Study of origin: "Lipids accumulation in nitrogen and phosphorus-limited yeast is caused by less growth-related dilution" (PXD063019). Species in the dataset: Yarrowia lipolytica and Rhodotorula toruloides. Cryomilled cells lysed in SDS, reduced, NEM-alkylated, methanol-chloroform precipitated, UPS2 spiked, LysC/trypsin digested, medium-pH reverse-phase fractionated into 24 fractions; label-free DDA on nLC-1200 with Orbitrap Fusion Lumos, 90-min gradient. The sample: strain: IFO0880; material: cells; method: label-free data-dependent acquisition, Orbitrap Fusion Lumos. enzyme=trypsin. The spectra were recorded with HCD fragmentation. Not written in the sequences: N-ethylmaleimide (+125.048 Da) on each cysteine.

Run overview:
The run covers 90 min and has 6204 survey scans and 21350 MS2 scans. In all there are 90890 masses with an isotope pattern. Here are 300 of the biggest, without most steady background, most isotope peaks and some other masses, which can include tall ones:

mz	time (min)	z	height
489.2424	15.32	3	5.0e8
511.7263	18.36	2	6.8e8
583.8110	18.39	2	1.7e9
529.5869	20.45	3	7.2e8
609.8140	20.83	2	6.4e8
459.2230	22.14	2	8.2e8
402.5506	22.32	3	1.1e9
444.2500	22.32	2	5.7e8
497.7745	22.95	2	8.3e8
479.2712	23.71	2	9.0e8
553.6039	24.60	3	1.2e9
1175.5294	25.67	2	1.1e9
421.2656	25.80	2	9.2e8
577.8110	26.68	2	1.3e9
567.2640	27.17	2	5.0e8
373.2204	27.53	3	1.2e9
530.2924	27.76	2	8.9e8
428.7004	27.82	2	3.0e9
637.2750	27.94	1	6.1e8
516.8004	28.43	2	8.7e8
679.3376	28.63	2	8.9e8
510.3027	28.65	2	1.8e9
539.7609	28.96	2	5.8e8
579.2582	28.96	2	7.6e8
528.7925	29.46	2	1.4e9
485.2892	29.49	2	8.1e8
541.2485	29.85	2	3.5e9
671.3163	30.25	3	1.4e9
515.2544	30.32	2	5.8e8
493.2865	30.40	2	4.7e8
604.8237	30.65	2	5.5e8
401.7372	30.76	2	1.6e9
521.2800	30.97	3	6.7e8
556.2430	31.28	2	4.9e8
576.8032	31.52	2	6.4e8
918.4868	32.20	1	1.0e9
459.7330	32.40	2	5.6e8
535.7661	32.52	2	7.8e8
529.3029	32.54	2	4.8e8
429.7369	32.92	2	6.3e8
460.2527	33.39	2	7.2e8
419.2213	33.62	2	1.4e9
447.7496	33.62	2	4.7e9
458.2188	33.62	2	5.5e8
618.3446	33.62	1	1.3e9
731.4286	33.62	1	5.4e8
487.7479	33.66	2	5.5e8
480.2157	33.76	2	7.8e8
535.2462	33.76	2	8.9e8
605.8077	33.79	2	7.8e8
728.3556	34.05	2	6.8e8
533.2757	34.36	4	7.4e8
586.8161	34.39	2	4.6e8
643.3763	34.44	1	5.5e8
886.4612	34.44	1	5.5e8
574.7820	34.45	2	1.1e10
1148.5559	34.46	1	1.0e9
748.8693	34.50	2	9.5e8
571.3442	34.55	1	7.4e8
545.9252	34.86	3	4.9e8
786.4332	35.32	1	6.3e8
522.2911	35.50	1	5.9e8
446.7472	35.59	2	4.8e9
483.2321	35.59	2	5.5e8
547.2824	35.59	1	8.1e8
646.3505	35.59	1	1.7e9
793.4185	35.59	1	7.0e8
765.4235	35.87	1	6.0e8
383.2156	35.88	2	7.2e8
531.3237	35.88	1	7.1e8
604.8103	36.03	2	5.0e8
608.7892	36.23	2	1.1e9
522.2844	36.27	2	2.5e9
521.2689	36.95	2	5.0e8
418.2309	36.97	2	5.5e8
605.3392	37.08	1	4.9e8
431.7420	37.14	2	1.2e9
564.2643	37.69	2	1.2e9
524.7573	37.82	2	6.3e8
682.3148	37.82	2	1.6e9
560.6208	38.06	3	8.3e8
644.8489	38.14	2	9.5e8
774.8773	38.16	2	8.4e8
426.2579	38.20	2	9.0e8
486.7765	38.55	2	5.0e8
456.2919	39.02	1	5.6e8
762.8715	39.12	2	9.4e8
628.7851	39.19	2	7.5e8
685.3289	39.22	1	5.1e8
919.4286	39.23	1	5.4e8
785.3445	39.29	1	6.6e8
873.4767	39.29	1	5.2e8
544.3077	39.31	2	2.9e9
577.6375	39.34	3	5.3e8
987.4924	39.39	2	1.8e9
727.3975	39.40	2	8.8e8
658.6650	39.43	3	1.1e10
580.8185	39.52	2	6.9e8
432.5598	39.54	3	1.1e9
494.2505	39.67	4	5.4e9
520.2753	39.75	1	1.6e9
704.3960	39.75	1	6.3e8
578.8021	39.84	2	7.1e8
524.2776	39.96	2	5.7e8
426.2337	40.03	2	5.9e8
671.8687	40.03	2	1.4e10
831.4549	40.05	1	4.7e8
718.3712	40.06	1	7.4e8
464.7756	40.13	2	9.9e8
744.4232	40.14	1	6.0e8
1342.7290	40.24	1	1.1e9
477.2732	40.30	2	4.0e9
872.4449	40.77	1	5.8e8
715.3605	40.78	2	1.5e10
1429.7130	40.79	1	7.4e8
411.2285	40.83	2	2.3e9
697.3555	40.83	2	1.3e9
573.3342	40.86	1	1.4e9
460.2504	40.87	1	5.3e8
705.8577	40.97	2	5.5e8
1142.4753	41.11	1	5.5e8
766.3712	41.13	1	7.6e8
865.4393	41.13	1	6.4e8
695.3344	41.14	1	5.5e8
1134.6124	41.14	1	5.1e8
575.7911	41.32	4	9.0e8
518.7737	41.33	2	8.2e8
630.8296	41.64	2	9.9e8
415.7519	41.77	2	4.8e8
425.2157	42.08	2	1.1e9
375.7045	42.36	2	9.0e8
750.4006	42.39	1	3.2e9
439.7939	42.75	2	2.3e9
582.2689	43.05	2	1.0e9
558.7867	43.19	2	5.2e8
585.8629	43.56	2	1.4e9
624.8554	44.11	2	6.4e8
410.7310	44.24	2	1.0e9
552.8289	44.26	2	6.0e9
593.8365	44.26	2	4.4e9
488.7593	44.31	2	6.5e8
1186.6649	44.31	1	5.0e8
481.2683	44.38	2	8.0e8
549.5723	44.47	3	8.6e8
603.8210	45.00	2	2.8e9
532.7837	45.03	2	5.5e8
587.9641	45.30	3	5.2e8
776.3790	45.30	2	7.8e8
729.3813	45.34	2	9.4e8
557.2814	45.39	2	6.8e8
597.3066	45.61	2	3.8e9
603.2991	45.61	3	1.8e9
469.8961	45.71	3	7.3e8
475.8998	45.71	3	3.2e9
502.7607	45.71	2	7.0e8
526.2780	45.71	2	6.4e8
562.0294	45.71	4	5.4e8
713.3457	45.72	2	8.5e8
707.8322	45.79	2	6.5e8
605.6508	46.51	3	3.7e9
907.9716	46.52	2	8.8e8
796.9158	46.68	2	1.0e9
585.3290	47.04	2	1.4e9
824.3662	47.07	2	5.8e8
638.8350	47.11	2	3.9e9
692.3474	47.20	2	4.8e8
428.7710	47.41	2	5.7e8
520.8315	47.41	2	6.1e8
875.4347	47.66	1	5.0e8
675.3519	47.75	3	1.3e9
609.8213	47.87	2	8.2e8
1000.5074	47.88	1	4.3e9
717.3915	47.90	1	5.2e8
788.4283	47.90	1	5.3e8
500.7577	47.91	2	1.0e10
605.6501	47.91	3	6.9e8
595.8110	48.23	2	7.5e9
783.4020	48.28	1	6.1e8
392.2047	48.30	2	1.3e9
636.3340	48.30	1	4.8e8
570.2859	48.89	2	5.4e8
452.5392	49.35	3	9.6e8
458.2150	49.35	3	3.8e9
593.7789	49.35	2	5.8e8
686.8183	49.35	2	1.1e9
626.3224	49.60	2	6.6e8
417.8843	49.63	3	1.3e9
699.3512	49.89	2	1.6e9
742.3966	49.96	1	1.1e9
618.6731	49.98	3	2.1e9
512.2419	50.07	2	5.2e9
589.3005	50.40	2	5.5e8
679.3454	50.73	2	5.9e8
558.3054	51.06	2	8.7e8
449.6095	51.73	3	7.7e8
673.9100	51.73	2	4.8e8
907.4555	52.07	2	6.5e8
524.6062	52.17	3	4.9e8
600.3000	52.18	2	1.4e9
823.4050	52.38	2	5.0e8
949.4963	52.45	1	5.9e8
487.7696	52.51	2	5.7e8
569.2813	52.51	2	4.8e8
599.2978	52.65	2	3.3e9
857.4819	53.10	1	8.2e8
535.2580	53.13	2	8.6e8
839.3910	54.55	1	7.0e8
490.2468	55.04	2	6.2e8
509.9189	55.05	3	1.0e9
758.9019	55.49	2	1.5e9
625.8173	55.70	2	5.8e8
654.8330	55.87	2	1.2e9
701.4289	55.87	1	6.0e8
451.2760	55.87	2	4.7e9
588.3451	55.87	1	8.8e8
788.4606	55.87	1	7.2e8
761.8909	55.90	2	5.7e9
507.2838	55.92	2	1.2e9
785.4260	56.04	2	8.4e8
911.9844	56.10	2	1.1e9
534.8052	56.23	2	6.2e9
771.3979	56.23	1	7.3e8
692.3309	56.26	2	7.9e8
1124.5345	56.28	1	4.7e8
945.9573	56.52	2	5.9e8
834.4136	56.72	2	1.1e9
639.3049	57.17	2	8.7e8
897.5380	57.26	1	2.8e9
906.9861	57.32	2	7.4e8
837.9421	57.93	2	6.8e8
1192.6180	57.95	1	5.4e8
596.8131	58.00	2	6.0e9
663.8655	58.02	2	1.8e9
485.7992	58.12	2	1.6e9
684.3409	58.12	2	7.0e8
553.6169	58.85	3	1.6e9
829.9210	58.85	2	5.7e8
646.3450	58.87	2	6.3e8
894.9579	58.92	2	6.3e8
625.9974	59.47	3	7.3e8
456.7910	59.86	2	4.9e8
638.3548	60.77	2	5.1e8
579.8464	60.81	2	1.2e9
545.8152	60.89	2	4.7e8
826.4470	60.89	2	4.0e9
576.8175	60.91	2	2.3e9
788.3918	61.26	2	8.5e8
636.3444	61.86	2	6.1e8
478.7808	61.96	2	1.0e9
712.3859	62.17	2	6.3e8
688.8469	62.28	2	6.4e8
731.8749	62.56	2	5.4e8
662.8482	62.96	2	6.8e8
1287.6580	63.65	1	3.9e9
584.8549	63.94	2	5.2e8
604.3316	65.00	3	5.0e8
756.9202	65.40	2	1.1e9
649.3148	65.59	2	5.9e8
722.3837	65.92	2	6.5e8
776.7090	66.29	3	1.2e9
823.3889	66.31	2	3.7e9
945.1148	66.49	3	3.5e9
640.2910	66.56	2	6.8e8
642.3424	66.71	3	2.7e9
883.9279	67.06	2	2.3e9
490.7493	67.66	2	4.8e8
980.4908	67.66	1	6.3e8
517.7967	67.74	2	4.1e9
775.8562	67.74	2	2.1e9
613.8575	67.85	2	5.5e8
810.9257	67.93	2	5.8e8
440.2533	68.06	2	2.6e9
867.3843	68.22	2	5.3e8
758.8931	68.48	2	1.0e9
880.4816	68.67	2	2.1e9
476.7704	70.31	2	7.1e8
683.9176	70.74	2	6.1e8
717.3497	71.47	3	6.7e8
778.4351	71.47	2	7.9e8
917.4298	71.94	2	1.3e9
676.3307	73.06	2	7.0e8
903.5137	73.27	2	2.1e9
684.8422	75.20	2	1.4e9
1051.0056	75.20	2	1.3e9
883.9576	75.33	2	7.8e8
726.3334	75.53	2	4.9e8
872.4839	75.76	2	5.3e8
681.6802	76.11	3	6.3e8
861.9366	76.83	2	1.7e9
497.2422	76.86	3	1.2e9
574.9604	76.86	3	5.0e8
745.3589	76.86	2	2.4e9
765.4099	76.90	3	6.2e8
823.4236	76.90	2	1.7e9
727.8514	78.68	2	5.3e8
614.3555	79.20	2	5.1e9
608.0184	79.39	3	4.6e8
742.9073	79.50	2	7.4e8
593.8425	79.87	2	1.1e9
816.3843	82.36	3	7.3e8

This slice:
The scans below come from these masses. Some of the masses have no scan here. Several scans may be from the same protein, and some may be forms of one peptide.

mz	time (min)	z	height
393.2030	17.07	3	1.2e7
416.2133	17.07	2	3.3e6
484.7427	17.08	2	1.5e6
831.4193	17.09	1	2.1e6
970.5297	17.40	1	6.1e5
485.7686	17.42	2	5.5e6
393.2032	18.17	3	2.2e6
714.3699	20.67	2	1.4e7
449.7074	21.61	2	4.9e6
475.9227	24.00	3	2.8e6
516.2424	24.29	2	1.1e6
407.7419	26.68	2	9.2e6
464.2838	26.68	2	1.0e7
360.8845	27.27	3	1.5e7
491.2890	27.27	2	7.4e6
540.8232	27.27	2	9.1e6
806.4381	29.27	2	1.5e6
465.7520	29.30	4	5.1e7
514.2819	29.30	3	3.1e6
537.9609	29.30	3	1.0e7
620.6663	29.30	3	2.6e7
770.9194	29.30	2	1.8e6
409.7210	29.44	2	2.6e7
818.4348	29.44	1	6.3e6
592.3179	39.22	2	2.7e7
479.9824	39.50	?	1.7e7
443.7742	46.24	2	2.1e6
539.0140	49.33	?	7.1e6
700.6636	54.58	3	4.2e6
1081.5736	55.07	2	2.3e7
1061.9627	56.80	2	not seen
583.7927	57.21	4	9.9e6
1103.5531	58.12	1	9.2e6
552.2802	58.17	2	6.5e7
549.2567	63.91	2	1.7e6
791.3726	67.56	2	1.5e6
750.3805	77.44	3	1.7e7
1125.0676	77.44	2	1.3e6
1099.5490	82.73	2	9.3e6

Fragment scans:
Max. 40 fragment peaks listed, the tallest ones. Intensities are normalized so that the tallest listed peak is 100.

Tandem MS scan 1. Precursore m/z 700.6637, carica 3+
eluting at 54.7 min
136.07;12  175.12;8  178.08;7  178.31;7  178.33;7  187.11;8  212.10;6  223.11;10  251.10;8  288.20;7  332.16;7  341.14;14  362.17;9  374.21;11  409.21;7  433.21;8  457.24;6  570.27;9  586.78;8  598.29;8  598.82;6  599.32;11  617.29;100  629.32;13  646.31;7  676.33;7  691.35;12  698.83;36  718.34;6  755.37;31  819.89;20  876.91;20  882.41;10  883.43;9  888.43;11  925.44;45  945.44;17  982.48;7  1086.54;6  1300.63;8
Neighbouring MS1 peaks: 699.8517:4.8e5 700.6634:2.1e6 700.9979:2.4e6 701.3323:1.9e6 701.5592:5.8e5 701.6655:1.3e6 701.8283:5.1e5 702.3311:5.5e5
First choice: YSPNEIGSIGHGPDGAMEIR
ID confidence: confident, 99%
Peak annotations: 136.07 is imm(Y) | 175.12 is y1 | 212.10 is PN internal | 223.11 is a2 | 251.10 is b2 | 288.20 is y2 | 341.14 is PNE internal | 570.27 is y11²⁺ | 617.29 is y18³⁺ | 646.31 is y19³⁺ | 676.33 is y6 | 698.83 is y14²⁺ | 755.37 is y15²⁺ | 819.89 is y16²⁺ | 876.91 is y17²⁺ | 925.44 is y18²⁺ | 945.44 is y9

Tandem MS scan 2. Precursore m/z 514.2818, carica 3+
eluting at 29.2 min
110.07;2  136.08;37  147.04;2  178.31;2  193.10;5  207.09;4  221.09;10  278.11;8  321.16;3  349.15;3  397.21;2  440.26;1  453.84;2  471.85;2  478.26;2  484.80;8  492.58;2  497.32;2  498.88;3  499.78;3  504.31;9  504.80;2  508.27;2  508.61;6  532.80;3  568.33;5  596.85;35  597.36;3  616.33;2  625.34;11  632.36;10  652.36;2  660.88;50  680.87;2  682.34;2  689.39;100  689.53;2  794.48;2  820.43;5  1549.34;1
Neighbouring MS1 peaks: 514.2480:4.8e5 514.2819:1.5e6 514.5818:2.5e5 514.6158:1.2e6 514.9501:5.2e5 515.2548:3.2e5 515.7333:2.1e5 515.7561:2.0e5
First choice: YGGAGQGRPVTPPRK
ID confidence: confident, 99%
Peak annotations: 136.08 is imm(Y) | 193.10 is a2 | 221.09 is b2 | 278.11 is b3 | 321.16 is a4 | 349.15 is b4 | 497.32 is y4 | 504.31 is y9²⁺ | 508.27 is precursor-H2O³⁺ | 508.61 is precursor-NH3³⁺ | 568.33 is y10²⁺ | 596.85 is y11²⁺ | 632.36 is y12²⁺ | 652.36 is y13-NH3²⁺ | 660.88 is y13²⁺ | 680.87 is y14-NH3²⁺ | 689.39 is y14²⁺ | 794.48 is y7

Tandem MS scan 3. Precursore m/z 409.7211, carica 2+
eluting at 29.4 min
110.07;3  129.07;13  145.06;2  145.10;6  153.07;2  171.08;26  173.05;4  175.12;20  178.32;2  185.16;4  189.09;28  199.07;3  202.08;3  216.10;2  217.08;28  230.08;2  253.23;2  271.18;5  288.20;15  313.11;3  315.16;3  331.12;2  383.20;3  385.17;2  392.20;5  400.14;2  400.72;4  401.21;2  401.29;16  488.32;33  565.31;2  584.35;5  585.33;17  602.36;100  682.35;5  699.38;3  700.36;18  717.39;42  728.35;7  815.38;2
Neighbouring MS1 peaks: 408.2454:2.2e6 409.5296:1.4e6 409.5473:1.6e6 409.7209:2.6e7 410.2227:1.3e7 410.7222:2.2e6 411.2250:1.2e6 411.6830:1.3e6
First choice: TDNSLLR
ID confidence: confident, 99%
Peak annotations: 175.12 is y1 | 189.09 is a2 | 199.07 is b2-H2O | 202.08 is NS internal | 217.08 is b2 | 230.08 is DN internal | 271.18 is y2-NH3 | 288.20 is y2 | 313.11 is b3-H2O | 315.16 is NSL internal | 331.12 is b3 | 400.14 is b4-H2O | 400.72 is precursor-H2O²⁺ | 401.21 is precursor-NH3²⁺ | 401.29 is y3 | 488.32 is y4 | 584.35 is y5-H2O | 585.33 is y5-NH3 | 602.36 is y5 | 699.38 is y6-H2O | 700.36 is y6-NH3 | 717.39 is y6

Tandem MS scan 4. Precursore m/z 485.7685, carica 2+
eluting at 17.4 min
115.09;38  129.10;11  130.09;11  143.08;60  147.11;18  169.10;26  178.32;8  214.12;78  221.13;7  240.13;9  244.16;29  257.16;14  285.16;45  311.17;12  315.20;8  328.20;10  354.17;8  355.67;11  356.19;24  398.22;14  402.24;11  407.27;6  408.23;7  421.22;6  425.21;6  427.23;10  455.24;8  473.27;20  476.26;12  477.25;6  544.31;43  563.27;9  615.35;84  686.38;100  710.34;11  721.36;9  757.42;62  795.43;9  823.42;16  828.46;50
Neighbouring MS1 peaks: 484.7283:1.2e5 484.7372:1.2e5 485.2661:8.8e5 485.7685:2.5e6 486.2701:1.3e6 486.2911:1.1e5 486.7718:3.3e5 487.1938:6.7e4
First choice: AAAAAAAASAPK
ID confidence: confident, 99%
Peak annotations: 115.09 is a2 | 129.10 is y1-H2O | 130.09 is y1-NH3 | 143.08 is b2 | 147.11 is y1 | 169.10 is AP internal | 214.12 is b3 | 244.16 is y2 | 257.16 is a4 | 285.16 is b4 | 315.20 is y3 | 328.20 is a5 | 356.19 is b5 | 402.24 is y4 | 427.23 is b6 | 473.27 is y5 | 477.25 is precursor-NH3²⁺ | 544.31 is y6 | 615.35 is y7 | 686.38 is y8 | 757.42 is y9 | 828.46 is y10

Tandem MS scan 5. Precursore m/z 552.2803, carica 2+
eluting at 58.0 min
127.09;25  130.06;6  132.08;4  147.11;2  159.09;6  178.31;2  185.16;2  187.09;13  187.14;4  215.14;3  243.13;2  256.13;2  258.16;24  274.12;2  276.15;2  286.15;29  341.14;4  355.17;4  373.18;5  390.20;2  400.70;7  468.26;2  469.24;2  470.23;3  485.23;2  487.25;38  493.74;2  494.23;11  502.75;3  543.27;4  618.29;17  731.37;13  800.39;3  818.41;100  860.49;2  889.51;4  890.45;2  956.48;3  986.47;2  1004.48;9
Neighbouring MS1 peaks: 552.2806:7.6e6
First choice: VWSLMPNEK
ID confidence: confident, 99%
Peak annotations: 147.11 is y1 | 159.09 is imm(W) | 258.16 is a2 | 274.12 is WS internal | 276.15 is y2 | 286.15 is b2 | 341.14 is PNE internal | 355.17 is b3-H2O | 373.18 is b3 | 390.20 is y3 | 400.70 is y7-H2O²⁺ | 468.26 is b4-H2O | 469.24 is y4-H2O | 470.23 is y4-NH3 | 487.25 is y4 | 493.74 is y8-H2O²⁺ | 494.23 is y8-NH3²⁺ | 502.75 is y8²⁺ | 543.27 is precursor-H2O²⁺ | 618.29 is y5 | 731.37 is y6 | 800.39 is y7-H2O | 818.41 is y7 | 986.47 is y8-H2O | 1004.48 is y8

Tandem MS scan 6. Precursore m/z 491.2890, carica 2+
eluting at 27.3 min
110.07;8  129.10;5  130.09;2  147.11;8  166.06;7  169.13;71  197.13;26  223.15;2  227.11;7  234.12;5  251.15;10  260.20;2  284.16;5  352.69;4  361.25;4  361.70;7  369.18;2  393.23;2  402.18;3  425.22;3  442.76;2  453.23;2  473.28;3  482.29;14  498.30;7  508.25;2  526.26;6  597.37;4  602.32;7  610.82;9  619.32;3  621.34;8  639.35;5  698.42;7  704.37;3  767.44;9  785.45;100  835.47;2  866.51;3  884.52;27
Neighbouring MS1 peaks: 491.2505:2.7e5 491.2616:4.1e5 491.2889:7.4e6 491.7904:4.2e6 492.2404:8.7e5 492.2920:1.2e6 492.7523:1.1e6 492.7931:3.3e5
First choice: PVSTVHTIK
ID confidence: confident, 99%
Peak annotations: 110.07 is imm(H) | 129.10 is y1-H2O | 130.09 is y1-NH3 | 147.11 is y1 | 169.13 is a2 | 197.13 is b2 | 260.20 is y2 | 284.16 is b3 | 352.69 is b7-H2O²⁺ | 361.25 is y3 | 361.70 is b7²⁺ | 393.23 is y7²⁺ | 425.22 is STVH internal | 442.76 is y8²⁺ | 482.29 is precursor-H2O²⁺ | 498.30 is y4 | 597.37 is y5 | 621.34 is b6 | 698.42 is y6 | 704.37 is b7-H2O | 767.44 is y7-H2O | 785.45 is y7 | 835.47 is b8 | 866.51 is y8-H2O | 884.52 is y8

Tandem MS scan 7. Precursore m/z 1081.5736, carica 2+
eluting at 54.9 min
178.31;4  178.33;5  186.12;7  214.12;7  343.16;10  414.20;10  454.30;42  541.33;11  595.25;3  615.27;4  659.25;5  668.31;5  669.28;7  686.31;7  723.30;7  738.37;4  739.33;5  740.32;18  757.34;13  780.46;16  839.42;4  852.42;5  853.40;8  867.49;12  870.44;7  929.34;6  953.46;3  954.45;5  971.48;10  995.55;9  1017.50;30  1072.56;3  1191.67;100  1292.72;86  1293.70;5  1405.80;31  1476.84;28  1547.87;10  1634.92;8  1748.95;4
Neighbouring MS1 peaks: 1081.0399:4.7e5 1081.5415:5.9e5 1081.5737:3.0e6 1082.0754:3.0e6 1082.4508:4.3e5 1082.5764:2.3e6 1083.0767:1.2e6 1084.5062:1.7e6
First choice: no reliable match

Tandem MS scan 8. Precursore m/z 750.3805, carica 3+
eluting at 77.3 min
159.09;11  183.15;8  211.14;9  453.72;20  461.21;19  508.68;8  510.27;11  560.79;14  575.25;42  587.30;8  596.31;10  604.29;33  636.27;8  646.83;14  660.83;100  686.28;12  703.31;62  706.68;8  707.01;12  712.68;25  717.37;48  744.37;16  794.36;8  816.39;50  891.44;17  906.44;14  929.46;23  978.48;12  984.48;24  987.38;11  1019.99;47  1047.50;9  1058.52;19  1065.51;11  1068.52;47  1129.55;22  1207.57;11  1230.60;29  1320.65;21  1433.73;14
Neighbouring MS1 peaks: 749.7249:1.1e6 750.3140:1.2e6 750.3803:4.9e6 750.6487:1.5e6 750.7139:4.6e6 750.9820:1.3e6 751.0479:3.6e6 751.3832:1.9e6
First choice: IPAWTAEHLTAELLQNGGGDR
ID confidence: confident, 99%
Peak annotations: 159.09 is imm(W) | 183.15 is a2 | 211.14 is b2 | 453.72 is b8²⁺ | 461.21 is y5 | 510.27 is b9²⁺ | 560.79 is b10²⁺ | 575.25 is y6 | 587.30 is b11-H2O²⁺ | 596.31 is b11²⁺ | 660.83 is b12²⁺ | 686.28 is y7-NH3 | 703.31 is y7 | 712.68 is y20³⁺ | 717.37 is b13²⁺ | 744.37 is precursor-H2O³⁺ | 816.39 is y8 | 891.44 is y17²⁺ | 906.44 is b8 | 984.48 is y18²⁺ | 1019.99 is y19²⁺ | 1058.52 is y10 | 1068.52 is y20²⁺ | 1129.55 is y11 | 1230.60 is y12 | 1320.65 is b12 | 1433.73 is b13

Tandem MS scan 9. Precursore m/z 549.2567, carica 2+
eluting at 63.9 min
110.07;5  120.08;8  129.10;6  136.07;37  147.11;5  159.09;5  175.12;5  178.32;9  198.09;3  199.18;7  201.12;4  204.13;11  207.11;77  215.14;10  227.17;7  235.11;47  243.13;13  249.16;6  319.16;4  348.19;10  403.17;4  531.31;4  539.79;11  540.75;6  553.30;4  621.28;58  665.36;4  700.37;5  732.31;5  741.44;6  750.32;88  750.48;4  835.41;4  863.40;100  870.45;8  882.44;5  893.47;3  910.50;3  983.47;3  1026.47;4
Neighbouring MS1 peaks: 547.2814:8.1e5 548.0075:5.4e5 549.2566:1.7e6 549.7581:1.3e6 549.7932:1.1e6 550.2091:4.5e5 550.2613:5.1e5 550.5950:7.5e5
First choice: AYLEAFCR
ID confidence: confident, 99%
Peak annotations: 120.08 is imm(F) | 136.07 is imm(Y) | 175.12 is y1 | 207.11 is a2 | 215.14 is LE-CO internal | 235.11 is b2 | 243.13 is LE internal | 348.19 is b3 | 403.17 is y2 | 540.75 is precursor-NH3²⁺ | 621.28 is y4 | 732.31 is y5-H2O | 750.32 is y5 | 863.40 is y6 | 1026.47 is y7

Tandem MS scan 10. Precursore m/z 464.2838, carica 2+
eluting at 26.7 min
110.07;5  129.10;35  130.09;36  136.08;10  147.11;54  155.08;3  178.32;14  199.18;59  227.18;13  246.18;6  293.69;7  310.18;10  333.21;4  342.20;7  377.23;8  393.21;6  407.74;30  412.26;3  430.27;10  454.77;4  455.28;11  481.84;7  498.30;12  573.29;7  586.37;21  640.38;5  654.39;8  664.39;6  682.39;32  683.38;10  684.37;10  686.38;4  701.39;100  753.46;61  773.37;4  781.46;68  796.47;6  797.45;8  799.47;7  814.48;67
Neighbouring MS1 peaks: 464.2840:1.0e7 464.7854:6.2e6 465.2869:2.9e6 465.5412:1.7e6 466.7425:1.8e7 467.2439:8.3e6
First choice: LLDRPSVK
ID confidence: confident, 99%
Peak annotations: 129.10 is y1-H2O | 130.09 is y1-NH3 | 147.11 is y1 | 199.18 is a2 | 227.18 is b2 | 246.18 is y2 | 293.69 is y5²⁺ | 333.21 is y3 | 342.20 is b3 | 407.74 is y7²⁺ | 430.27 is y4 | 455.28 is precursor-H2O²⁺ | 498.30 is b4 | 586.37 is y5 | 654.39 is a6 | 682.39 is b6 | 683.38 is y6-H2O | 684.37 is y6-NH3 | 701.39 is y6 | 753.46 is a7 | 781.46 is b7 | 796.47 is y7-H2O | 797.45 is y7-NH3 | 814.48 is y7

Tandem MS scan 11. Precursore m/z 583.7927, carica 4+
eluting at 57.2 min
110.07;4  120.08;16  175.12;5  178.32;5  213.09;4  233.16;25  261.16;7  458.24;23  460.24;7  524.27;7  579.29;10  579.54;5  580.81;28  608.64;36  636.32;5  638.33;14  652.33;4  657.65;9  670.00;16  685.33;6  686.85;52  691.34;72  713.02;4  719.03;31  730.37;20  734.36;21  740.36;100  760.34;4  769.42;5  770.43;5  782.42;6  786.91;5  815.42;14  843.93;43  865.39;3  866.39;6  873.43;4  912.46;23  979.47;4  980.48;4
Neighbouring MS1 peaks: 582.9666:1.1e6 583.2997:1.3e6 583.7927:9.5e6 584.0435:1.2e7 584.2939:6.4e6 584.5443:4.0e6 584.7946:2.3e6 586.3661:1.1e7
First choice: IFTM(+15.99)HGGLSPDLQSMEQIRR
ID confidence: confident, 99%
Peak annotations: 110.07 is imm(H) | 120.08 is imm(F) | 175.12 is y1 | 213.09 is PD internal | 233.16 is a2 | 261.16 is b2 | 458.24 is y11³⁺ | 460.24 is y7²⁺ | 524.27 is y8²⁺ | 579.29 is precursor-H2O⁴⁺ | 579.54 is precursor-NH3⁴⁺ | 580.81 is y9²⁺ | 608.64 is y16³⁺ | 638.33 is y10²⁺ | 657.65 is y17³⁺ | 686.85 is y11²⁺ | 691.34 is y18³⁺ | 730.37 is y12²⁺ | 740.36 is y19³⁺ | 760.34 is b7 | 786.91 is y13²⁺ | 815.42 is y14²⁺ | 843.93 is y15²⁺ | 873.43 is b8 | 912.46 is y16²⁺

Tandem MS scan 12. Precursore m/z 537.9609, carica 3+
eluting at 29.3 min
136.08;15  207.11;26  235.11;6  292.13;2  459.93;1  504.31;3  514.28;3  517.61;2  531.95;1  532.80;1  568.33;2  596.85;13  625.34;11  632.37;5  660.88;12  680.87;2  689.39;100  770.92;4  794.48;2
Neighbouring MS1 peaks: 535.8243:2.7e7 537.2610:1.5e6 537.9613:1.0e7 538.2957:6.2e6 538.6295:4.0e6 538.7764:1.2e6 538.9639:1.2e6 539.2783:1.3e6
Against scan 2, the neutral mass is about 71.04 Da heavier. The two peak together, so the shorter may have broken off the longer in the ion source. Recurring here: that scan's y7, y9²⁺, y10²⁺, y11²⁺, y12²⁺, y13²⁺ and y14²⁺. Moved by the same mass: that scan's b2 to 292.13 (b3 here).
First choice: AYGGAGQGRPVTPPRK
ID confidence: confident, 99%
Peak annotations: 136.08 is imm(Y) | 207.11 is a2 | 235.11 is b2 | 292.13 is b3 | 459.93 is y14³⁺ | 504.31 is y9²⁺ | 514.28 is y15³⁺ | 531.95 is precursor-H2O³⁺ | 568.33 is y10²⁺ | 596.85 is y11²⁺ | 632.37 is y12²⁺ | 660.88 is y13²⁺ | 680.87 is y14-NH3²⁺ | 689.39 is y14²⁺ | 770.92 is y15²⁺ | 794.48 is y7

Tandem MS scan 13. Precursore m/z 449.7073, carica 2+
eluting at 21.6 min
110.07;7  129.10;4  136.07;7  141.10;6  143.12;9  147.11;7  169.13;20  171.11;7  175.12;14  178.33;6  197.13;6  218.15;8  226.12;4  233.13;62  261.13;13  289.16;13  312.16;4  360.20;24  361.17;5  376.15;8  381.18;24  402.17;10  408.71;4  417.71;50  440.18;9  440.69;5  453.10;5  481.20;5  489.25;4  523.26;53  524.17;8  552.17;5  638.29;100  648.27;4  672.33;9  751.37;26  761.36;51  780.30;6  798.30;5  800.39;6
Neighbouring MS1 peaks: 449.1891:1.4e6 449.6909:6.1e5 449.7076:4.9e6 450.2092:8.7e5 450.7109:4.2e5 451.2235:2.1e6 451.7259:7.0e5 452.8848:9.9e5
First choice: M(+15.99)LDYANR
ID confidence: confident, 99%
Peak annotations: 136.07 is imm(Y) | 175.12 is y1 | 197.13 is b2-CH4SO | 233.13 is a2 | 261.13 is b2 | 289.16 is y2 | 312.16 is b3-CH4SO | 360.20 is y3 | 376.15 is b3 | 417.71 is precursor-CH4SO²⁺ | 523.26 is y4 | 638.29 is y5 | 751.37 is y6

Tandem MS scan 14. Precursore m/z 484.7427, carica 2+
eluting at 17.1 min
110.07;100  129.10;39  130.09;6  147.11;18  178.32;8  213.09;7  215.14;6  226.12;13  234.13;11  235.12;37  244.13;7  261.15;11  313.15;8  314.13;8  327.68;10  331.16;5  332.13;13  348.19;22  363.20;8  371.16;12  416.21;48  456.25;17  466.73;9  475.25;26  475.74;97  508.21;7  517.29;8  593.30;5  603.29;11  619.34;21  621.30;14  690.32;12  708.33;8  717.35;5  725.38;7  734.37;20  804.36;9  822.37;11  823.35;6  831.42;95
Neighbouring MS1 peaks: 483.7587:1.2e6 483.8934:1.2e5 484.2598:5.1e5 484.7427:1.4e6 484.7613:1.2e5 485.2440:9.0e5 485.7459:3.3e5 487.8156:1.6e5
First choice: HPDTGISNK
ID confidence: confident, 99%
Peak annotations: 110.07 is imm(H) | 129.10 is y1-H2O | 130.09 is y1-NH3 | 147.11 is y1 | 213.09 is PD internal | 235.12 is b2 | 244.13 is y2-NH3 | 261.15 is y2 | 314.13 is PDT internal | 331.16 is y3-NH3 | 332.13 is b3-H2O | 348.19 is y3 | 371.16 is PDTG internal | 416.21 is y8²⁺ | 475.74 is precursor-H2O²⁺ | 508.21 is b5 | 593.30 is a6 | 603.29 is b6-H2O | 619.34 is y6 | 621.30 is b6 | 690.32 is b7-H2O | 708.33 is b7 | 717.35 is y7-NH3 | 734.37 is y7 | 804.36 is b8-H2O | 822.37 is b8 | 831.42 is y8

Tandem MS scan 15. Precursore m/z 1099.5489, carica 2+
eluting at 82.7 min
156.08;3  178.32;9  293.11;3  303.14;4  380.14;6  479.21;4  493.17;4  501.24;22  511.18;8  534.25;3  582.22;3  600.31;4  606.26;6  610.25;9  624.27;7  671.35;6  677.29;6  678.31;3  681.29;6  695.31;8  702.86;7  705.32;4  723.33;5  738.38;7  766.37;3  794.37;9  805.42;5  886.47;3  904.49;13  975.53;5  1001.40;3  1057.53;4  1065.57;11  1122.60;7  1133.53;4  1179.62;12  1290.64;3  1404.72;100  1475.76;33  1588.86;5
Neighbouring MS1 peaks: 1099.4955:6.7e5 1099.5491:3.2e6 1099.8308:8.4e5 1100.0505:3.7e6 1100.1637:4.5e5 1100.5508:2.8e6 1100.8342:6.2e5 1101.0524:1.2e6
First choice: VSYEMIAPQGGPPSIAVPTHF
ID confidence: confident, 99%
Peak annotations: 293.11 is YE internal | 303.14 is y2 | 380.14 is SYE internal | 479.21 is b4 | 501.24 is y4 | 511.18 is SYEM internal | 600.31 is y5 | 610.25 is b5 | 671.35 is y6 | 702.86 is y14²⁺ | 705.32 is b6-H2O | 723.33 is b6 | 738.38 is y15²⁺ | 766.37 is a7 | 794.37 is b7 | 1065.57 is y10 | 1122.60 is y11 | 1133.53 is b11 | 1179.62 is y12 | 1290.64 is y13-NH3 | 1404.72 is y14 | 1475.76 is y15 | 1588.86 is y16

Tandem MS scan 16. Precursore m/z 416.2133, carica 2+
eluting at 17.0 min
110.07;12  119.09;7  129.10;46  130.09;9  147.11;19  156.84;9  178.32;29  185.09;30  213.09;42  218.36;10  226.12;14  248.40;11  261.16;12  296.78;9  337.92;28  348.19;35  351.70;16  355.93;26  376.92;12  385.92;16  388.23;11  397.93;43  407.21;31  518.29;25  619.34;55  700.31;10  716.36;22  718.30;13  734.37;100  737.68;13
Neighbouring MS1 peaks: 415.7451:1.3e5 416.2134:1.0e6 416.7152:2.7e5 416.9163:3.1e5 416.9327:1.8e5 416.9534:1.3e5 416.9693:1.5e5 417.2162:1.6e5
Against scan 14, this peptide measures about 137.06 Da lighter. The two peak together, so the shorter may have broken off the longer in the ion source. Recurring here: that scan's y1, y2, y3, y6 and y7.
First choice: PDTGISNK
ID confidence: confident, 99%
Peak annotations: 129.10 is y1-H2O | 130.09 is y1-NH3 | 147.11 is y1 | 185.09 is a2 | 213.09 is b2 | 261.16 is y2 | 348.19 is y3 | 407.21 is precursor-H2O²⁺ | 518.29 is y5 | 619.34 is y6 | 716.36 is y7-H2O | 734.37 is y7

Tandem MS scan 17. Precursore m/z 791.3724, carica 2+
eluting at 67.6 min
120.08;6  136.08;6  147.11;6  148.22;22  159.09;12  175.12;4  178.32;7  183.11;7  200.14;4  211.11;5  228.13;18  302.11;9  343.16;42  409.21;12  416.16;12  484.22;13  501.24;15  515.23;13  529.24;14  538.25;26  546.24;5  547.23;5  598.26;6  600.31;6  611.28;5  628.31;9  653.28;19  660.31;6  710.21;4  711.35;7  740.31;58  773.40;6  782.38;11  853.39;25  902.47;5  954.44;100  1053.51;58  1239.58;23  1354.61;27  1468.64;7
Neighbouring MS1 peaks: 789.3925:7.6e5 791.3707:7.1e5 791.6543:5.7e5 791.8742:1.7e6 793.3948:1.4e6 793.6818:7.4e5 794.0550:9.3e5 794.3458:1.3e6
First choice: INDWVTISN(+0.98)EFDK
ID confidence: confident, 99%
Peak annotations: 120.08 is imm(F) | 147.11 is y1 | 159.09 is imm(W) | 200.14 is a2 | 211.11 is b2-NH3 | 228.13 is b2 | 302.11 is DW internal | 343.16 is b3 | 409.21 is y3 | 416.16 is NDW internal | 501.24 is a4 | 515.23 is NDWV internal | 529.24 is b4 | 538.25 is y4 | 600.31 is a5 | 611.28 is b5-NH3 | 628.31 is b5 | 653.28 is y5 | 711.35 is b6-H2O | 740.31 is y6 | 782.38 is precursor-H2O²⁺ | 853.39 is y7 | 954.44 is y8 | 1053.51 is y9 | 1239.58 is y10 | 1354.61 is y11

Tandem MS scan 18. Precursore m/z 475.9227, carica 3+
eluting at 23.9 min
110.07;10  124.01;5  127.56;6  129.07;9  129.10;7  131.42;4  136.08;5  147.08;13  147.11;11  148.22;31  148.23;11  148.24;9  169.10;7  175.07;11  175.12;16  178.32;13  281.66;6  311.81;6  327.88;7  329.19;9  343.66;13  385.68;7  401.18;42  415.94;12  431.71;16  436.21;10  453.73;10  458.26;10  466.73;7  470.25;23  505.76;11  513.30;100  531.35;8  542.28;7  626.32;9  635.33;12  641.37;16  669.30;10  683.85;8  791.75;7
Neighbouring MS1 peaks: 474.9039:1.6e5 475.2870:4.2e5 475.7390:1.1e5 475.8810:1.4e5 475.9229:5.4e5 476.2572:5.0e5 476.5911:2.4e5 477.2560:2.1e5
First choice: REDERVPQIQR
ID confidence: fairly confident, 85%
Peak annotations: 175.12 is y1 | 343.66 is b5²⁺ | 401.18 is b3 | 470.25 is precursor-NH3³⁺ | 505.76 is b8²⁺ | 513.30 is y8²⁺ | 626.32 is b10²⁺ | 635.33 is y10²⁺ | 641.37 is y5 | 669.30 is b5-NH3

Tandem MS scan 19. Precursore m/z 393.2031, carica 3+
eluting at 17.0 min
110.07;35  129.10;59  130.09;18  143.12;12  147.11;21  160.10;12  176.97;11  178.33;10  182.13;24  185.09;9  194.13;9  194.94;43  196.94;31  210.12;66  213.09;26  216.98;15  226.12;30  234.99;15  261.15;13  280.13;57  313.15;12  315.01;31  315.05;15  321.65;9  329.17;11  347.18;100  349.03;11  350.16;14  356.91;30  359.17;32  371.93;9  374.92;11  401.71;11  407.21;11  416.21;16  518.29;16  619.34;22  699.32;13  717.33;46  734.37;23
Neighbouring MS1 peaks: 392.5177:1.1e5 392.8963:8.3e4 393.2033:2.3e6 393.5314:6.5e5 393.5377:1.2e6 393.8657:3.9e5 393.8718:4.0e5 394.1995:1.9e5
First choice: unidentified

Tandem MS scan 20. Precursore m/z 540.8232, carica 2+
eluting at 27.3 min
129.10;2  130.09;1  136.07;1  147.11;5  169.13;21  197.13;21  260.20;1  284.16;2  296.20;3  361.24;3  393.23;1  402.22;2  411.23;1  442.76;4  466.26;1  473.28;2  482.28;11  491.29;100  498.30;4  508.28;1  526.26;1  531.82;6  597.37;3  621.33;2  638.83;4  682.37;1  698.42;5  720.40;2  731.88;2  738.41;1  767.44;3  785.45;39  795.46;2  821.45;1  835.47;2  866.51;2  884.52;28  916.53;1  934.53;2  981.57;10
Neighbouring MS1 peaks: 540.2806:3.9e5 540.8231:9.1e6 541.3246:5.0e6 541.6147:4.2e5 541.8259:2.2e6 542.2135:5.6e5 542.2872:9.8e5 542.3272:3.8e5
Against scan 6, this peptide measures about 99.07 Da heavier. The two peak together, so the shorter may have broken off the longer in the ion source. The peaks in common include that scan's y3, y4, y5, y6, y7, y7²⁺, y8 and y8²⁺. Shifted by that mass, divided by the ion's charge: that scan's b2 to 296.20 (b3 here), b6 to 720.40 (b7 here), b7²⁺ to 411.23 (b8²⁺ here), b8 to 934.53 (b9 here).
First choice: VPVSTVHTIK
ID confidence: confident, 99%
Peak annotations: 129.10 is y1-H2O | 130.09 is y1-NH3 | 147.11 is y1 | 169.13 is a2 | 197.13 is b2 | 260.20 is y2 | 284.16 is PVS internal | 296.20 is b3 | 361.24 is y3 | 393.23 is y7²⁺ | 402.22 is b8-H2O²⁺ | 411.23 is b8²⁺ | 442.76 is y8²⁺ | 466.26 is b5-H2O | 482.28 is y9-H2O²⁺ | 491.29 is y9²⁺ | 498.30 is y4 | 531.82 is precursor-H2O²⁺ | 597.37 is y5 | 621.33 is PVSTVH internal | 698.42 is y6 | 720.40 is b7 | 767.44 is y7-H2O | 785.45 is y7 | 821.45 is b8 | 866.51 is y8-H2O | 884.52 is y8 | 916.53 is b9-H2O | 934.53 is b9 | 981.57 is y9

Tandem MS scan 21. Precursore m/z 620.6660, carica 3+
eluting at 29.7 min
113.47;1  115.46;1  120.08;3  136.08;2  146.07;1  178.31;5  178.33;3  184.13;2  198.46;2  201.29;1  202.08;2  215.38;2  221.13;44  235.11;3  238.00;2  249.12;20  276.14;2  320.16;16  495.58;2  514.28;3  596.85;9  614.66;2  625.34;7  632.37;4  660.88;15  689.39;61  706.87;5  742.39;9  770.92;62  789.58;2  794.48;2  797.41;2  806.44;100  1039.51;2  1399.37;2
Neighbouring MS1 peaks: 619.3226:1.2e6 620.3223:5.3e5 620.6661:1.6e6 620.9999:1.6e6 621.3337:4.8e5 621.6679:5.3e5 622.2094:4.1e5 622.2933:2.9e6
Against scan 12, the neutral mass is about 248.12 Da heavier. The two peak together, so the shorter may have broken off the longer in the ion source. The peaks in common include that scan's y11²⁺, y12²⁺, y13²⁺, y14²⁺, y15²⁺ and y15³⁺.
First choice: TFAYGGAGQGRPVTPPRK
ID confidence: fairly confident, 90%
Peak annotations: 120.08 is imm(F) | 136.08 is imm(Y) | 221.13 is a2 | 235.11 is AY internal | 249.12 is b2 | 320.16 is b3 | 514.28 is y15³⁺ | 596.85 is y11²⁺ | 614.66 is precursor-H2O³⁺ | 632.37 is y12²⁺ | 660.88 is y13²⁺ | 689.39 is y14²⁺ | 770.92 is y15²⁺ | 806.44 is y16²⁺

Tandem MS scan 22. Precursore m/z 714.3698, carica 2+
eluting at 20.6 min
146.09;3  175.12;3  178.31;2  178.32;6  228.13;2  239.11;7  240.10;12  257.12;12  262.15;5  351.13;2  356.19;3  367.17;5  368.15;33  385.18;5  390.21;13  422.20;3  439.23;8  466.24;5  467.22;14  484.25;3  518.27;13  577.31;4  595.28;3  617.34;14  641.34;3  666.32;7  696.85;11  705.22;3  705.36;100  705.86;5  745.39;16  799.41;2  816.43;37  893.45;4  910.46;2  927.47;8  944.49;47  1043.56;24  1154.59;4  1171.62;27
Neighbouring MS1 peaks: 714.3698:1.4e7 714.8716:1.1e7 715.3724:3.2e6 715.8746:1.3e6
First choice: QQQVQAQVQGASR
ID confidence: confident, 99%
Peak annotations: 175.12 is y1 | 228.13 is QV internal | 239.11 is b2-H2O | 240.10 is b2-NH3 | 257.12 is b2 | 262.15 is y2 | 356.19 is QQV internal | 367.17 is b3-H2O | 368.15 is b3-NH3 | 385.18 is b3 | 390.21 is y4 | 466.24 is b4-H2O | 467.22 is b4-NH3 | 484.25 is b4 | 518.27 is y5 | 577.31 is y11-H2O²⁺ | 595.28 is b5-NH3 | 617.34 is y6 | 641.34 is y12-H2O²⁺ | 666.32 is b6-NH3 | 705.36 is precursor-H2O²⁺ | 705.86 is precursor-NH3²⁺ | 745.39 is y7 | 799.41 is y8-NH3 | 816.43 is y8 | 893.45 is b8-NH3 | 910.46 is b8 | 927.47 is y9-NH3 | 944.49 is y9 | 1043.56 is y10 | 1154.59 is y11-NH3 | 1171.62 is y11

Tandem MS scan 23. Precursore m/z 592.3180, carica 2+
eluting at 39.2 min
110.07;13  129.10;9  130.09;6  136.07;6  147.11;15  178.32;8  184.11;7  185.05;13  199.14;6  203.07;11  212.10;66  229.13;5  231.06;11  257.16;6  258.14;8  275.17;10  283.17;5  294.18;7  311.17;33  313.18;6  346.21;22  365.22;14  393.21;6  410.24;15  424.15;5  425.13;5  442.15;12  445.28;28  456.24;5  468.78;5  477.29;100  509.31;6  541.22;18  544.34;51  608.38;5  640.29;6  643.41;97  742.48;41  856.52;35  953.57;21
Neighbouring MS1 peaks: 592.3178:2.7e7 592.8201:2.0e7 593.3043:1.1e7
First choice: DDPNVVVVAQK
ID confidence: confident, 99%
Peak annotations: 129.10 is y1-H2O | 130.09 is y1-NH3 | 147.11 is y1 | 184.11 is PN-CO internal | 199.14 is VV internal | 203.07 is a2 | 212.10 is PN internal | 231.06 is b2 | 257.16 is y2-H2O | 258.14 is y2-NH3 | 275.17 is y2 | 311.17 is PNV internal | 313.18 is NVV internal | 346.21 is y3 | 410.24 is PNVV internal | 424.15 is b4-H2O | 425.13 is b4-NH3 | 442.15 is b4 | 445.28 is y4 | 468.78 is y9-NH3²⁺ | 477.29 is y9²⁺ | 509.31 is PNVVV internal | 541.22 is b5 | 544.34 is y5 | 608.38 is PNVVVV internal | 640.29 is b6 | 643.41 is y6 | 742.48 is y7 | 856.52 is y8 | 953.57 is y9

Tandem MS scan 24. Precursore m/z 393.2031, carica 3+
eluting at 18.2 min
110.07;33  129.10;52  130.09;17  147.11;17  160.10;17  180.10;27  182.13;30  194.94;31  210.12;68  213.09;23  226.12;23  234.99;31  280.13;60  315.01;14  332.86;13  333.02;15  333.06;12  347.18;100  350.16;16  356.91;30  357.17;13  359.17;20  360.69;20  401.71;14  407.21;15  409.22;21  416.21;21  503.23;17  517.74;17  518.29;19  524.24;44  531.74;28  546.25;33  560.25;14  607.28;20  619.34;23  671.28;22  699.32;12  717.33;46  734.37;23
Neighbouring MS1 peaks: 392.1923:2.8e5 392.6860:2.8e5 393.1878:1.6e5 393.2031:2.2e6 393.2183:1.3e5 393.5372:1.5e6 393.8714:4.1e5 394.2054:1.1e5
First choice: no confident match

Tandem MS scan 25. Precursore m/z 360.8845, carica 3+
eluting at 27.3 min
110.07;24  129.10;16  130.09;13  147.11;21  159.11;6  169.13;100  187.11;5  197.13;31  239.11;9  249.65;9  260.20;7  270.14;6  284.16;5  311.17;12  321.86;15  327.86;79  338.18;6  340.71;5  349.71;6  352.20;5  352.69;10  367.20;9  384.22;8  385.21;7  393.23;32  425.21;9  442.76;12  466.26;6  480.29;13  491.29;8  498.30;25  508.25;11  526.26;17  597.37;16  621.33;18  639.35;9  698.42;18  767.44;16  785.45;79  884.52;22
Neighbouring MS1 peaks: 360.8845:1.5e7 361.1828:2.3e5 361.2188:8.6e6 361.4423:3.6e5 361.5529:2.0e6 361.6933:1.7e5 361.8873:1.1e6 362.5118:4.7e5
The same neutral mass as scan 20, in a different charge state and at about the same time. The peaks in common include scan 20's y4, y5, y6, y7, y7²⁺, y8, y8²⁺ and y9²⁺.
First choice: VPVSTVHTIK
ID confidence: confident, 99%
Peak annotations: 110.07 is imm(H) | 129.10 is y1-H2O | 130.09 is y1-NH3 | 147.11 is y1 | 159.11 is VS-CO internal | 169.13 is a2 | 187.11 is VS internal | 197.13 is b2 | 239.11 is HT internal | 249.65 is y4²⁺ | 260.20 is y2 | 284.16 is PVS internal | 327.86 is y9³⁺ | 338.18 is TVH internal | 340.71 is y6-H2O²⁺ | 349.71 is y6²⁺ | 352.20 is HTI internal | 384.22 is y7-H2O²⁺ | 385.21 is PVST internal | 393.23 is y7²⁺ | 425.21 is STVH internal | 442.76 is y8²⁺ | 466.26 is b5-H2O | 480.29 is y4-H2O | 491.29 is y9²⁺ | 498.30 is y4 | 597.37 is y5 | 621.33 is PVSTVH internal | 698.42 is y6 | 767.44 is y7-H2O | 785.45 is y7 | 884.52 is y8

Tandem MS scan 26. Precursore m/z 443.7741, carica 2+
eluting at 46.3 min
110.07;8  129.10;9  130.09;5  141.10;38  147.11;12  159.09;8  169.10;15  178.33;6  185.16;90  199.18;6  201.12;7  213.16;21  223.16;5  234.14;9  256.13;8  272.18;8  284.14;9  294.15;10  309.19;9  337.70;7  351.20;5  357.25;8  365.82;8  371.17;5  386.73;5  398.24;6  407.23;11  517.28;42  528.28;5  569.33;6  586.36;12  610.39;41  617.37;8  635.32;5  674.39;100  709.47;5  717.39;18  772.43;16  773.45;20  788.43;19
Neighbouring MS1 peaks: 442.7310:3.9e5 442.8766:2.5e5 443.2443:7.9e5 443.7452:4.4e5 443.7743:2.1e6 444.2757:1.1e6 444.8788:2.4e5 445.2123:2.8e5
First choice: LVGPILM(+15.99)K
ID confidence: confident, 99%
Peak annotations: 129.10 is y1-H2O | 130.09 is y1-NH3 | 147.11 is y1 | 185.16 is a2 | 213.16 is b2 | 294.15 is y2 | 309.19 is y5²⁺ | 337.70 is y6²⁺ | 407.23 is y3 | 610.39 is y6-CH4SO | 617.37 is y5 | 674.39 is y6

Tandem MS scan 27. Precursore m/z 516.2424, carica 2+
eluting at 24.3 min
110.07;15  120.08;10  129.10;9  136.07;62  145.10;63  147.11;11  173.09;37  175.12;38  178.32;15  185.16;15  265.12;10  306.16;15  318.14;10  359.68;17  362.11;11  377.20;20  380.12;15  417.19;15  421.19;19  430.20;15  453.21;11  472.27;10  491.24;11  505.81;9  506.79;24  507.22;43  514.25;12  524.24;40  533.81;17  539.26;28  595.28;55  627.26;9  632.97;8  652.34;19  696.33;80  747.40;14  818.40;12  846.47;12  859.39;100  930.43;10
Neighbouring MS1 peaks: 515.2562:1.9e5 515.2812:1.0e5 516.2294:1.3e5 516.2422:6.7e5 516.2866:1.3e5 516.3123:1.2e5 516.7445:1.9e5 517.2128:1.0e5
First choice: TAYTAAYDR
ID confidence: confident, 99%
Peak annotations: 136.07 is imm(Y) | 145.10 is a2 | 173.09 is b2 | 175.12 is y1 | 265.12 is YT internal | 318.14 is b3-H2O | 421.19 is y7-H2O²⁺ | 430.20 is y7²⁺ | 453.21 is y3 | 507.22 is y4-NH3 | 524.24 is y4 | 595.28 is y5 | 696.33 is y6 | 859.39 is y7 | 930.43 is y8

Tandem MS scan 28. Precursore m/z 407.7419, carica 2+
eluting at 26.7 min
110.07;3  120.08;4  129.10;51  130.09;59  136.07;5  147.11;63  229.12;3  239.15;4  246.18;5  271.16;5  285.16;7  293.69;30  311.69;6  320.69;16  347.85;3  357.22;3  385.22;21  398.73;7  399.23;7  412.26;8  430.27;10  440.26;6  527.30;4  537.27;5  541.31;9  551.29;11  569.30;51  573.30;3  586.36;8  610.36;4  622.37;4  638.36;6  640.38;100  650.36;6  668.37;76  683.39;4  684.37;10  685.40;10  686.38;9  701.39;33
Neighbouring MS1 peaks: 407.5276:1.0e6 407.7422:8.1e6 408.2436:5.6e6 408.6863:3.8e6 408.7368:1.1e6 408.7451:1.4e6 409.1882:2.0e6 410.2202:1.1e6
Against scan 10, the neutral mass is about 113.08 Da lighter. The two peak together, so the shorter may have broken off the longer in the ion source. The peaks in common include that scan's y1, y2, y4, y5, y5²⁺ and y6. Moved by the same mass: that scan's b3 to 229.12 (b2 here), b4 to 385.22 (b3 here), b6 to 569.30 (b5 here), b7 to 668.37 (b6 here).
First choice: LDRPSVK
ID confidence: confident, 98%
Peak annotations: 129.10 is y1-H2O | 130.09 is y1-NH3 | 147.11 is y1 | 229.12 is b2 | 246.18 is y2 | 285.16 is b5²⁺ | 293.69 is y5²⁺ | 357.22 is a3 | 385.22 is b3 | 398.73 is precursor-H2O²⁺ | 399.23 is precursor-NH3²⁺ | 430.27 is y4 | 440.26 is RPSV internal | 541.31 is a5 | 551.29 is b5-H2O | 569.30 is b5 | 586.36 is y5 | 640.38 is a6 | 650.36 is b6-H2O | 668.37 is b6 | 683.39 is y6-H2O | 684.37 is y6-NH3 | 701.39 is y6

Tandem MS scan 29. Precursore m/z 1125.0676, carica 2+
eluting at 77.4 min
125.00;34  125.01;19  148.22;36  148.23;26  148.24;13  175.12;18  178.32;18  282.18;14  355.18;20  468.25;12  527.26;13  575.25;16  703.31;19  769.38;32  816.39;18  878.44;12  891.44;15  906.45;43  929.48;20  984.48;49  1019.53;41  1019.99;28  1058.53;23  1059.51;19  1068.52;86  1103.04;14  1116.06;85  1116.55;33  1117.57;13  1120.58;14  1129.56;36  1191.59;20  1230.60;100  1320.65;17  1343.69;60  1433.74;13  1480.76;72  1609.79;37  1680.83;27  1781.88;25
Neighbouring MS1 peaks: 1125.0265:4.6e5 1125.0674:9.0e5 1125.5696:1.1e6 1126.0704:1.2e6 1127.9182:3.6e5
Same neutral mass as scan 8, at another charge and at about the same time. Shared peaks include scan 8's y8, y10, y11, y12, y17²⁺, y18²⁺, y19²⁺ and y20²⁺.
First choice: IPAWTAEHLTAELLQNGGGDR
ID confidence: confident, 99%
Peak annotations: 175.12 is y1 | 282.18 is b3 | 355.18 is PAW internal | 468.25 is b4 | 575.25 is y6 | 703.31 is y7 | 769.38 is b7 | 816.39 is y8 | 891.44 is y17²⁺ | 906.45 is b8 | 929.48 is y9 | 984.48 is y18²⁺ | 1019.53 is b9 | 1019.99 is y19²⁺ | 1058.53 is y10 | 1059.51 is y20-H2O²⁺ | 1068.52 is y20²⁺ | 1116.06 is precursor-H2O²⁺ | 1116.55 is precursor-NH3²⁺ | 1120.58 is b10 | 1129.56 is y11 | 1230.60 is y12 | 1320.65 is b12 | 1343.69 is y13 | 1433.74 is b13 | 1480.76 is y14 | 1609.79 is y15 | 1680.83 is y16 | 1781.88 is y17

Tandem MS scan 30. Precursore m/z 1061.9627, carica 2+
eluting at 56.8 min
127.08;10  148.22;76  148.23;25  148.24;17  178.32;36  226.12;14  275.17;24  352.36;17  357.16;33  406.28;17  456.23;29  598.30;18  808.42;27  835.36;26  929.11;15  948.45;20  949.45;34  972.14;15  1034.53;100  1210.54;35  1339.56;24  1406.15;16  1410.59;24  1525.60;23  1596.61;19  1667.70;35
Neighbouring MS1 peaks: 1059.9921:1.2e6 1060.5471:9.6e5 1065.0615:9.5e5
First choice: GPMAVAADAEGDDDGFETVGAK
ID confidence: fairly confident, 90%
Peak annotations: 127.08 is a2 | 275.17 is y3 | 357.16 is b4 | 456.23 is b5 | 598.30 is b7 | 808.42 is y8 | 1339.56 is y13 | 1410.59 is y14 | 1525.60 is y15 | 1667.70 is y17

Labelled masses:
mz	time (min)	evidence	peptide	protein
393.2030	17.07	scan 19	no label	-
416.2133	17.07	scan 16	PDTGISNK	Histone H2B (A0A061BI63)
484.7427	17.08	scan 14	HPDTGISNK	Histone H2B (A0A061BI63)
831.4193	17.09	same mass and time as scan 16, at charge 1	PDTGISNK	Histone H2B (A0A061BI63)
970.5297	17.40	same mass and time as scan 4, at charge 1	AAAAAAAASAPK	NIP1
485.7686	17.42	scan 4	AAAAAAAASAPK	NIP1
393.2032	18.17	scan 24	no label	-
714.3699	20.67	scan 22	QQQVQAQVQGASR	FGENESH: predicted gene_10.68 protein (A0A0K3CLR0)
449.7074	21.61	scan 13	M(+15.99)LDYANR	NIP1
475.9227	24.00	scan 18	REDERVPQIQR	FGENESH: predicted gene_10.68 protein (A0A0K3CLR0)
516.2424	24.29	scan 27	TAYTAAYDR	Endonuclease (A0A061BN16)
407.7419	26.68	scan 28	LDRPSVK	Glutathione-S-transferase (A0A2T0A4G8)
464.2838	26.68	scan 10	LLDRPSVK	Glutathione-S-transferase (A0A2T0A4G8)
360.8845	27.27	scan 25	VPVSTVHTIK	RHTO0S16e00342g1_1 (A0A061BLY5)
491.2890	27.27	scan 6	PVSTVHTIK	RHTO0S16e00342g1_1 (A0A061BLY5)
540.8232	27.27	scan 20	VPVSTVHTIK	RHTO0S16e00342g1_1 (A0A061BLY5)
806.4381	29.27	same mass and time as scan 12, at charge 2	AYGGAGQGRPVTPPRK	Serine/threonine-protein phosphatase (A0A061BFT5)
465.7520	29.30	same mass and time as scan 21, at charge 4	TFAYGGAGQGRPVTPPRK	Serine/threonine-protein phosphatase (A0A061BFT5)
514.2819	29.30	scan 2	YGGAGQGRPVTPPRK	Serine/threonine-protein phosphatase (A0A061BFT5)
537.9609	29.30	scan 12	AYGGAGQGRPVTPPRK	Serine/threonine-protein phosphatase (A0A061BFT5)
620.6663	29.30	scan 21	TFAYGGAGQGRPVTPPRK	Serine/threonine-protein phosphatase (A0A061BFT5)
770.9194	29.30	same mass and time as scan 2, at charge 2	YGGAGQGRPVTPPRK	Serine/threonine-protein phosphatase (A0A061BFT5)
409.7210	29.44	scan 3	TDNSLLR	NIP1
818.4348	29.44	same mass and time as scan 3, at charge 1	TDNSLLR	NIP1
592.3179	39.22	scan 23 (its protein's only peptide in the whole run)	DDPNVVVVAQK	Translation machinery-associated protein 16 (A0A0K3C767) (rests on one peptide)
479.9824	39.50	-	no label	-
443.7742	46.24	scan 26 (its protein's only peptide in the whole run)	LVGPILM(+15.99)K	Prefoldin (A0A0K3CI60) (rests on one peptide)
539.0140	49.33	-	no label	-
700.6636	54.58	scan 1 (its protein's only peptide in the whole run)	YSPNEIGSIGHGPDGAMEIR	Enzyme activator (A0A0K3CIA8) (rests on one peptide)
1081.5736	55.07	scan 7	no label	-
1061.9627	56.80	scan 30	GPMAVAADAEGDDDGFETVGAK	NIP1
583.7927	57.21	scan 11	IFTM(+15.99)HGGLSPDLQSMEQIRR	Serine/threonine-protein phosphatase (A0A061BFT5)
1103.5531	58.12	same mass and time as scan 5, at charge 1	VWSLMPNEK	NIP1
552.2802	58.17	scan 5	VWSLMPNEK	NIP1
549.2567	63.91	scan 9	AYLEAFCR	Endonuclease (A0A061BN16)
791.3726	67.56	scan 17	INDWVTISN(+0.98)EFDK	NIP1
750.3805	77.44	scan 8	IPAWTAEHLTAELLQNGGGDR	Endonuclease (A0A061BN16)
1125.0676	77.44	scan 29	IPAWTAEHLTAELLQNGGGDR	Endonuclease (A0A061BN16)
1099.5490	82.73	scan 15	VSYEMIAPQGGPPSIAVPTHF	Endonuclease (A0A061BN16)

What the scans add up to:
- Scans 2, 11, 12 and 21: 4 peptides of Serine/threonine-protein phosphatase (AAT19DRAFT_11453, A0A061BFT5). These scans cover residues 170-189 and 305-322 of its 328 residues.
- Scans 3, 4, 5, 13, 17 and 30: 6 peptides of Eukaryotic translation initiation factor 3 subunit C (NIP1, A0A2T0AEI7). These scans cover residues 59-71, 158-169, 172-193, 444-450, 605-611 and 649-657 of its 834 residues.
- Scans 6, 20 and 25: 2 peptides of RHTO0S16e00342g1_1 (RHTO0S_16e00342g, A0A061BLY5). These scans cover residues 274-283 of its 733 residues.
- Scans 8, 9, 15, 27 and 29: 4 peptides of Endonuclease (RHTO0S_18e00562g, A0A061BN16). These scans cover residues 92-100, 104-124, 192-199 and 229-249 of its 360 residues.
- Scans 10 and 28: 2 peptides of Glutathione-S-transferase (AAT19DRAFT_16750, A0A2T0A4G8). These scans cover residues 212-219 of its 255 residues.
- Scans 14 and 16: 2 peptides of Histone H2B (FGENESH: predicted gene_2.166, A0A061BI63). These scans cover residues 68-76 of its 144 residues.
- Scans 18 and 22: 2 peptides of FGENESH: predicted gene_10.68 protein (FGENESH: predicted gene_10.68, A0A0K3CLR0). These scans cover residues 1169-1179 and 1614-1626 of its 1880 residues.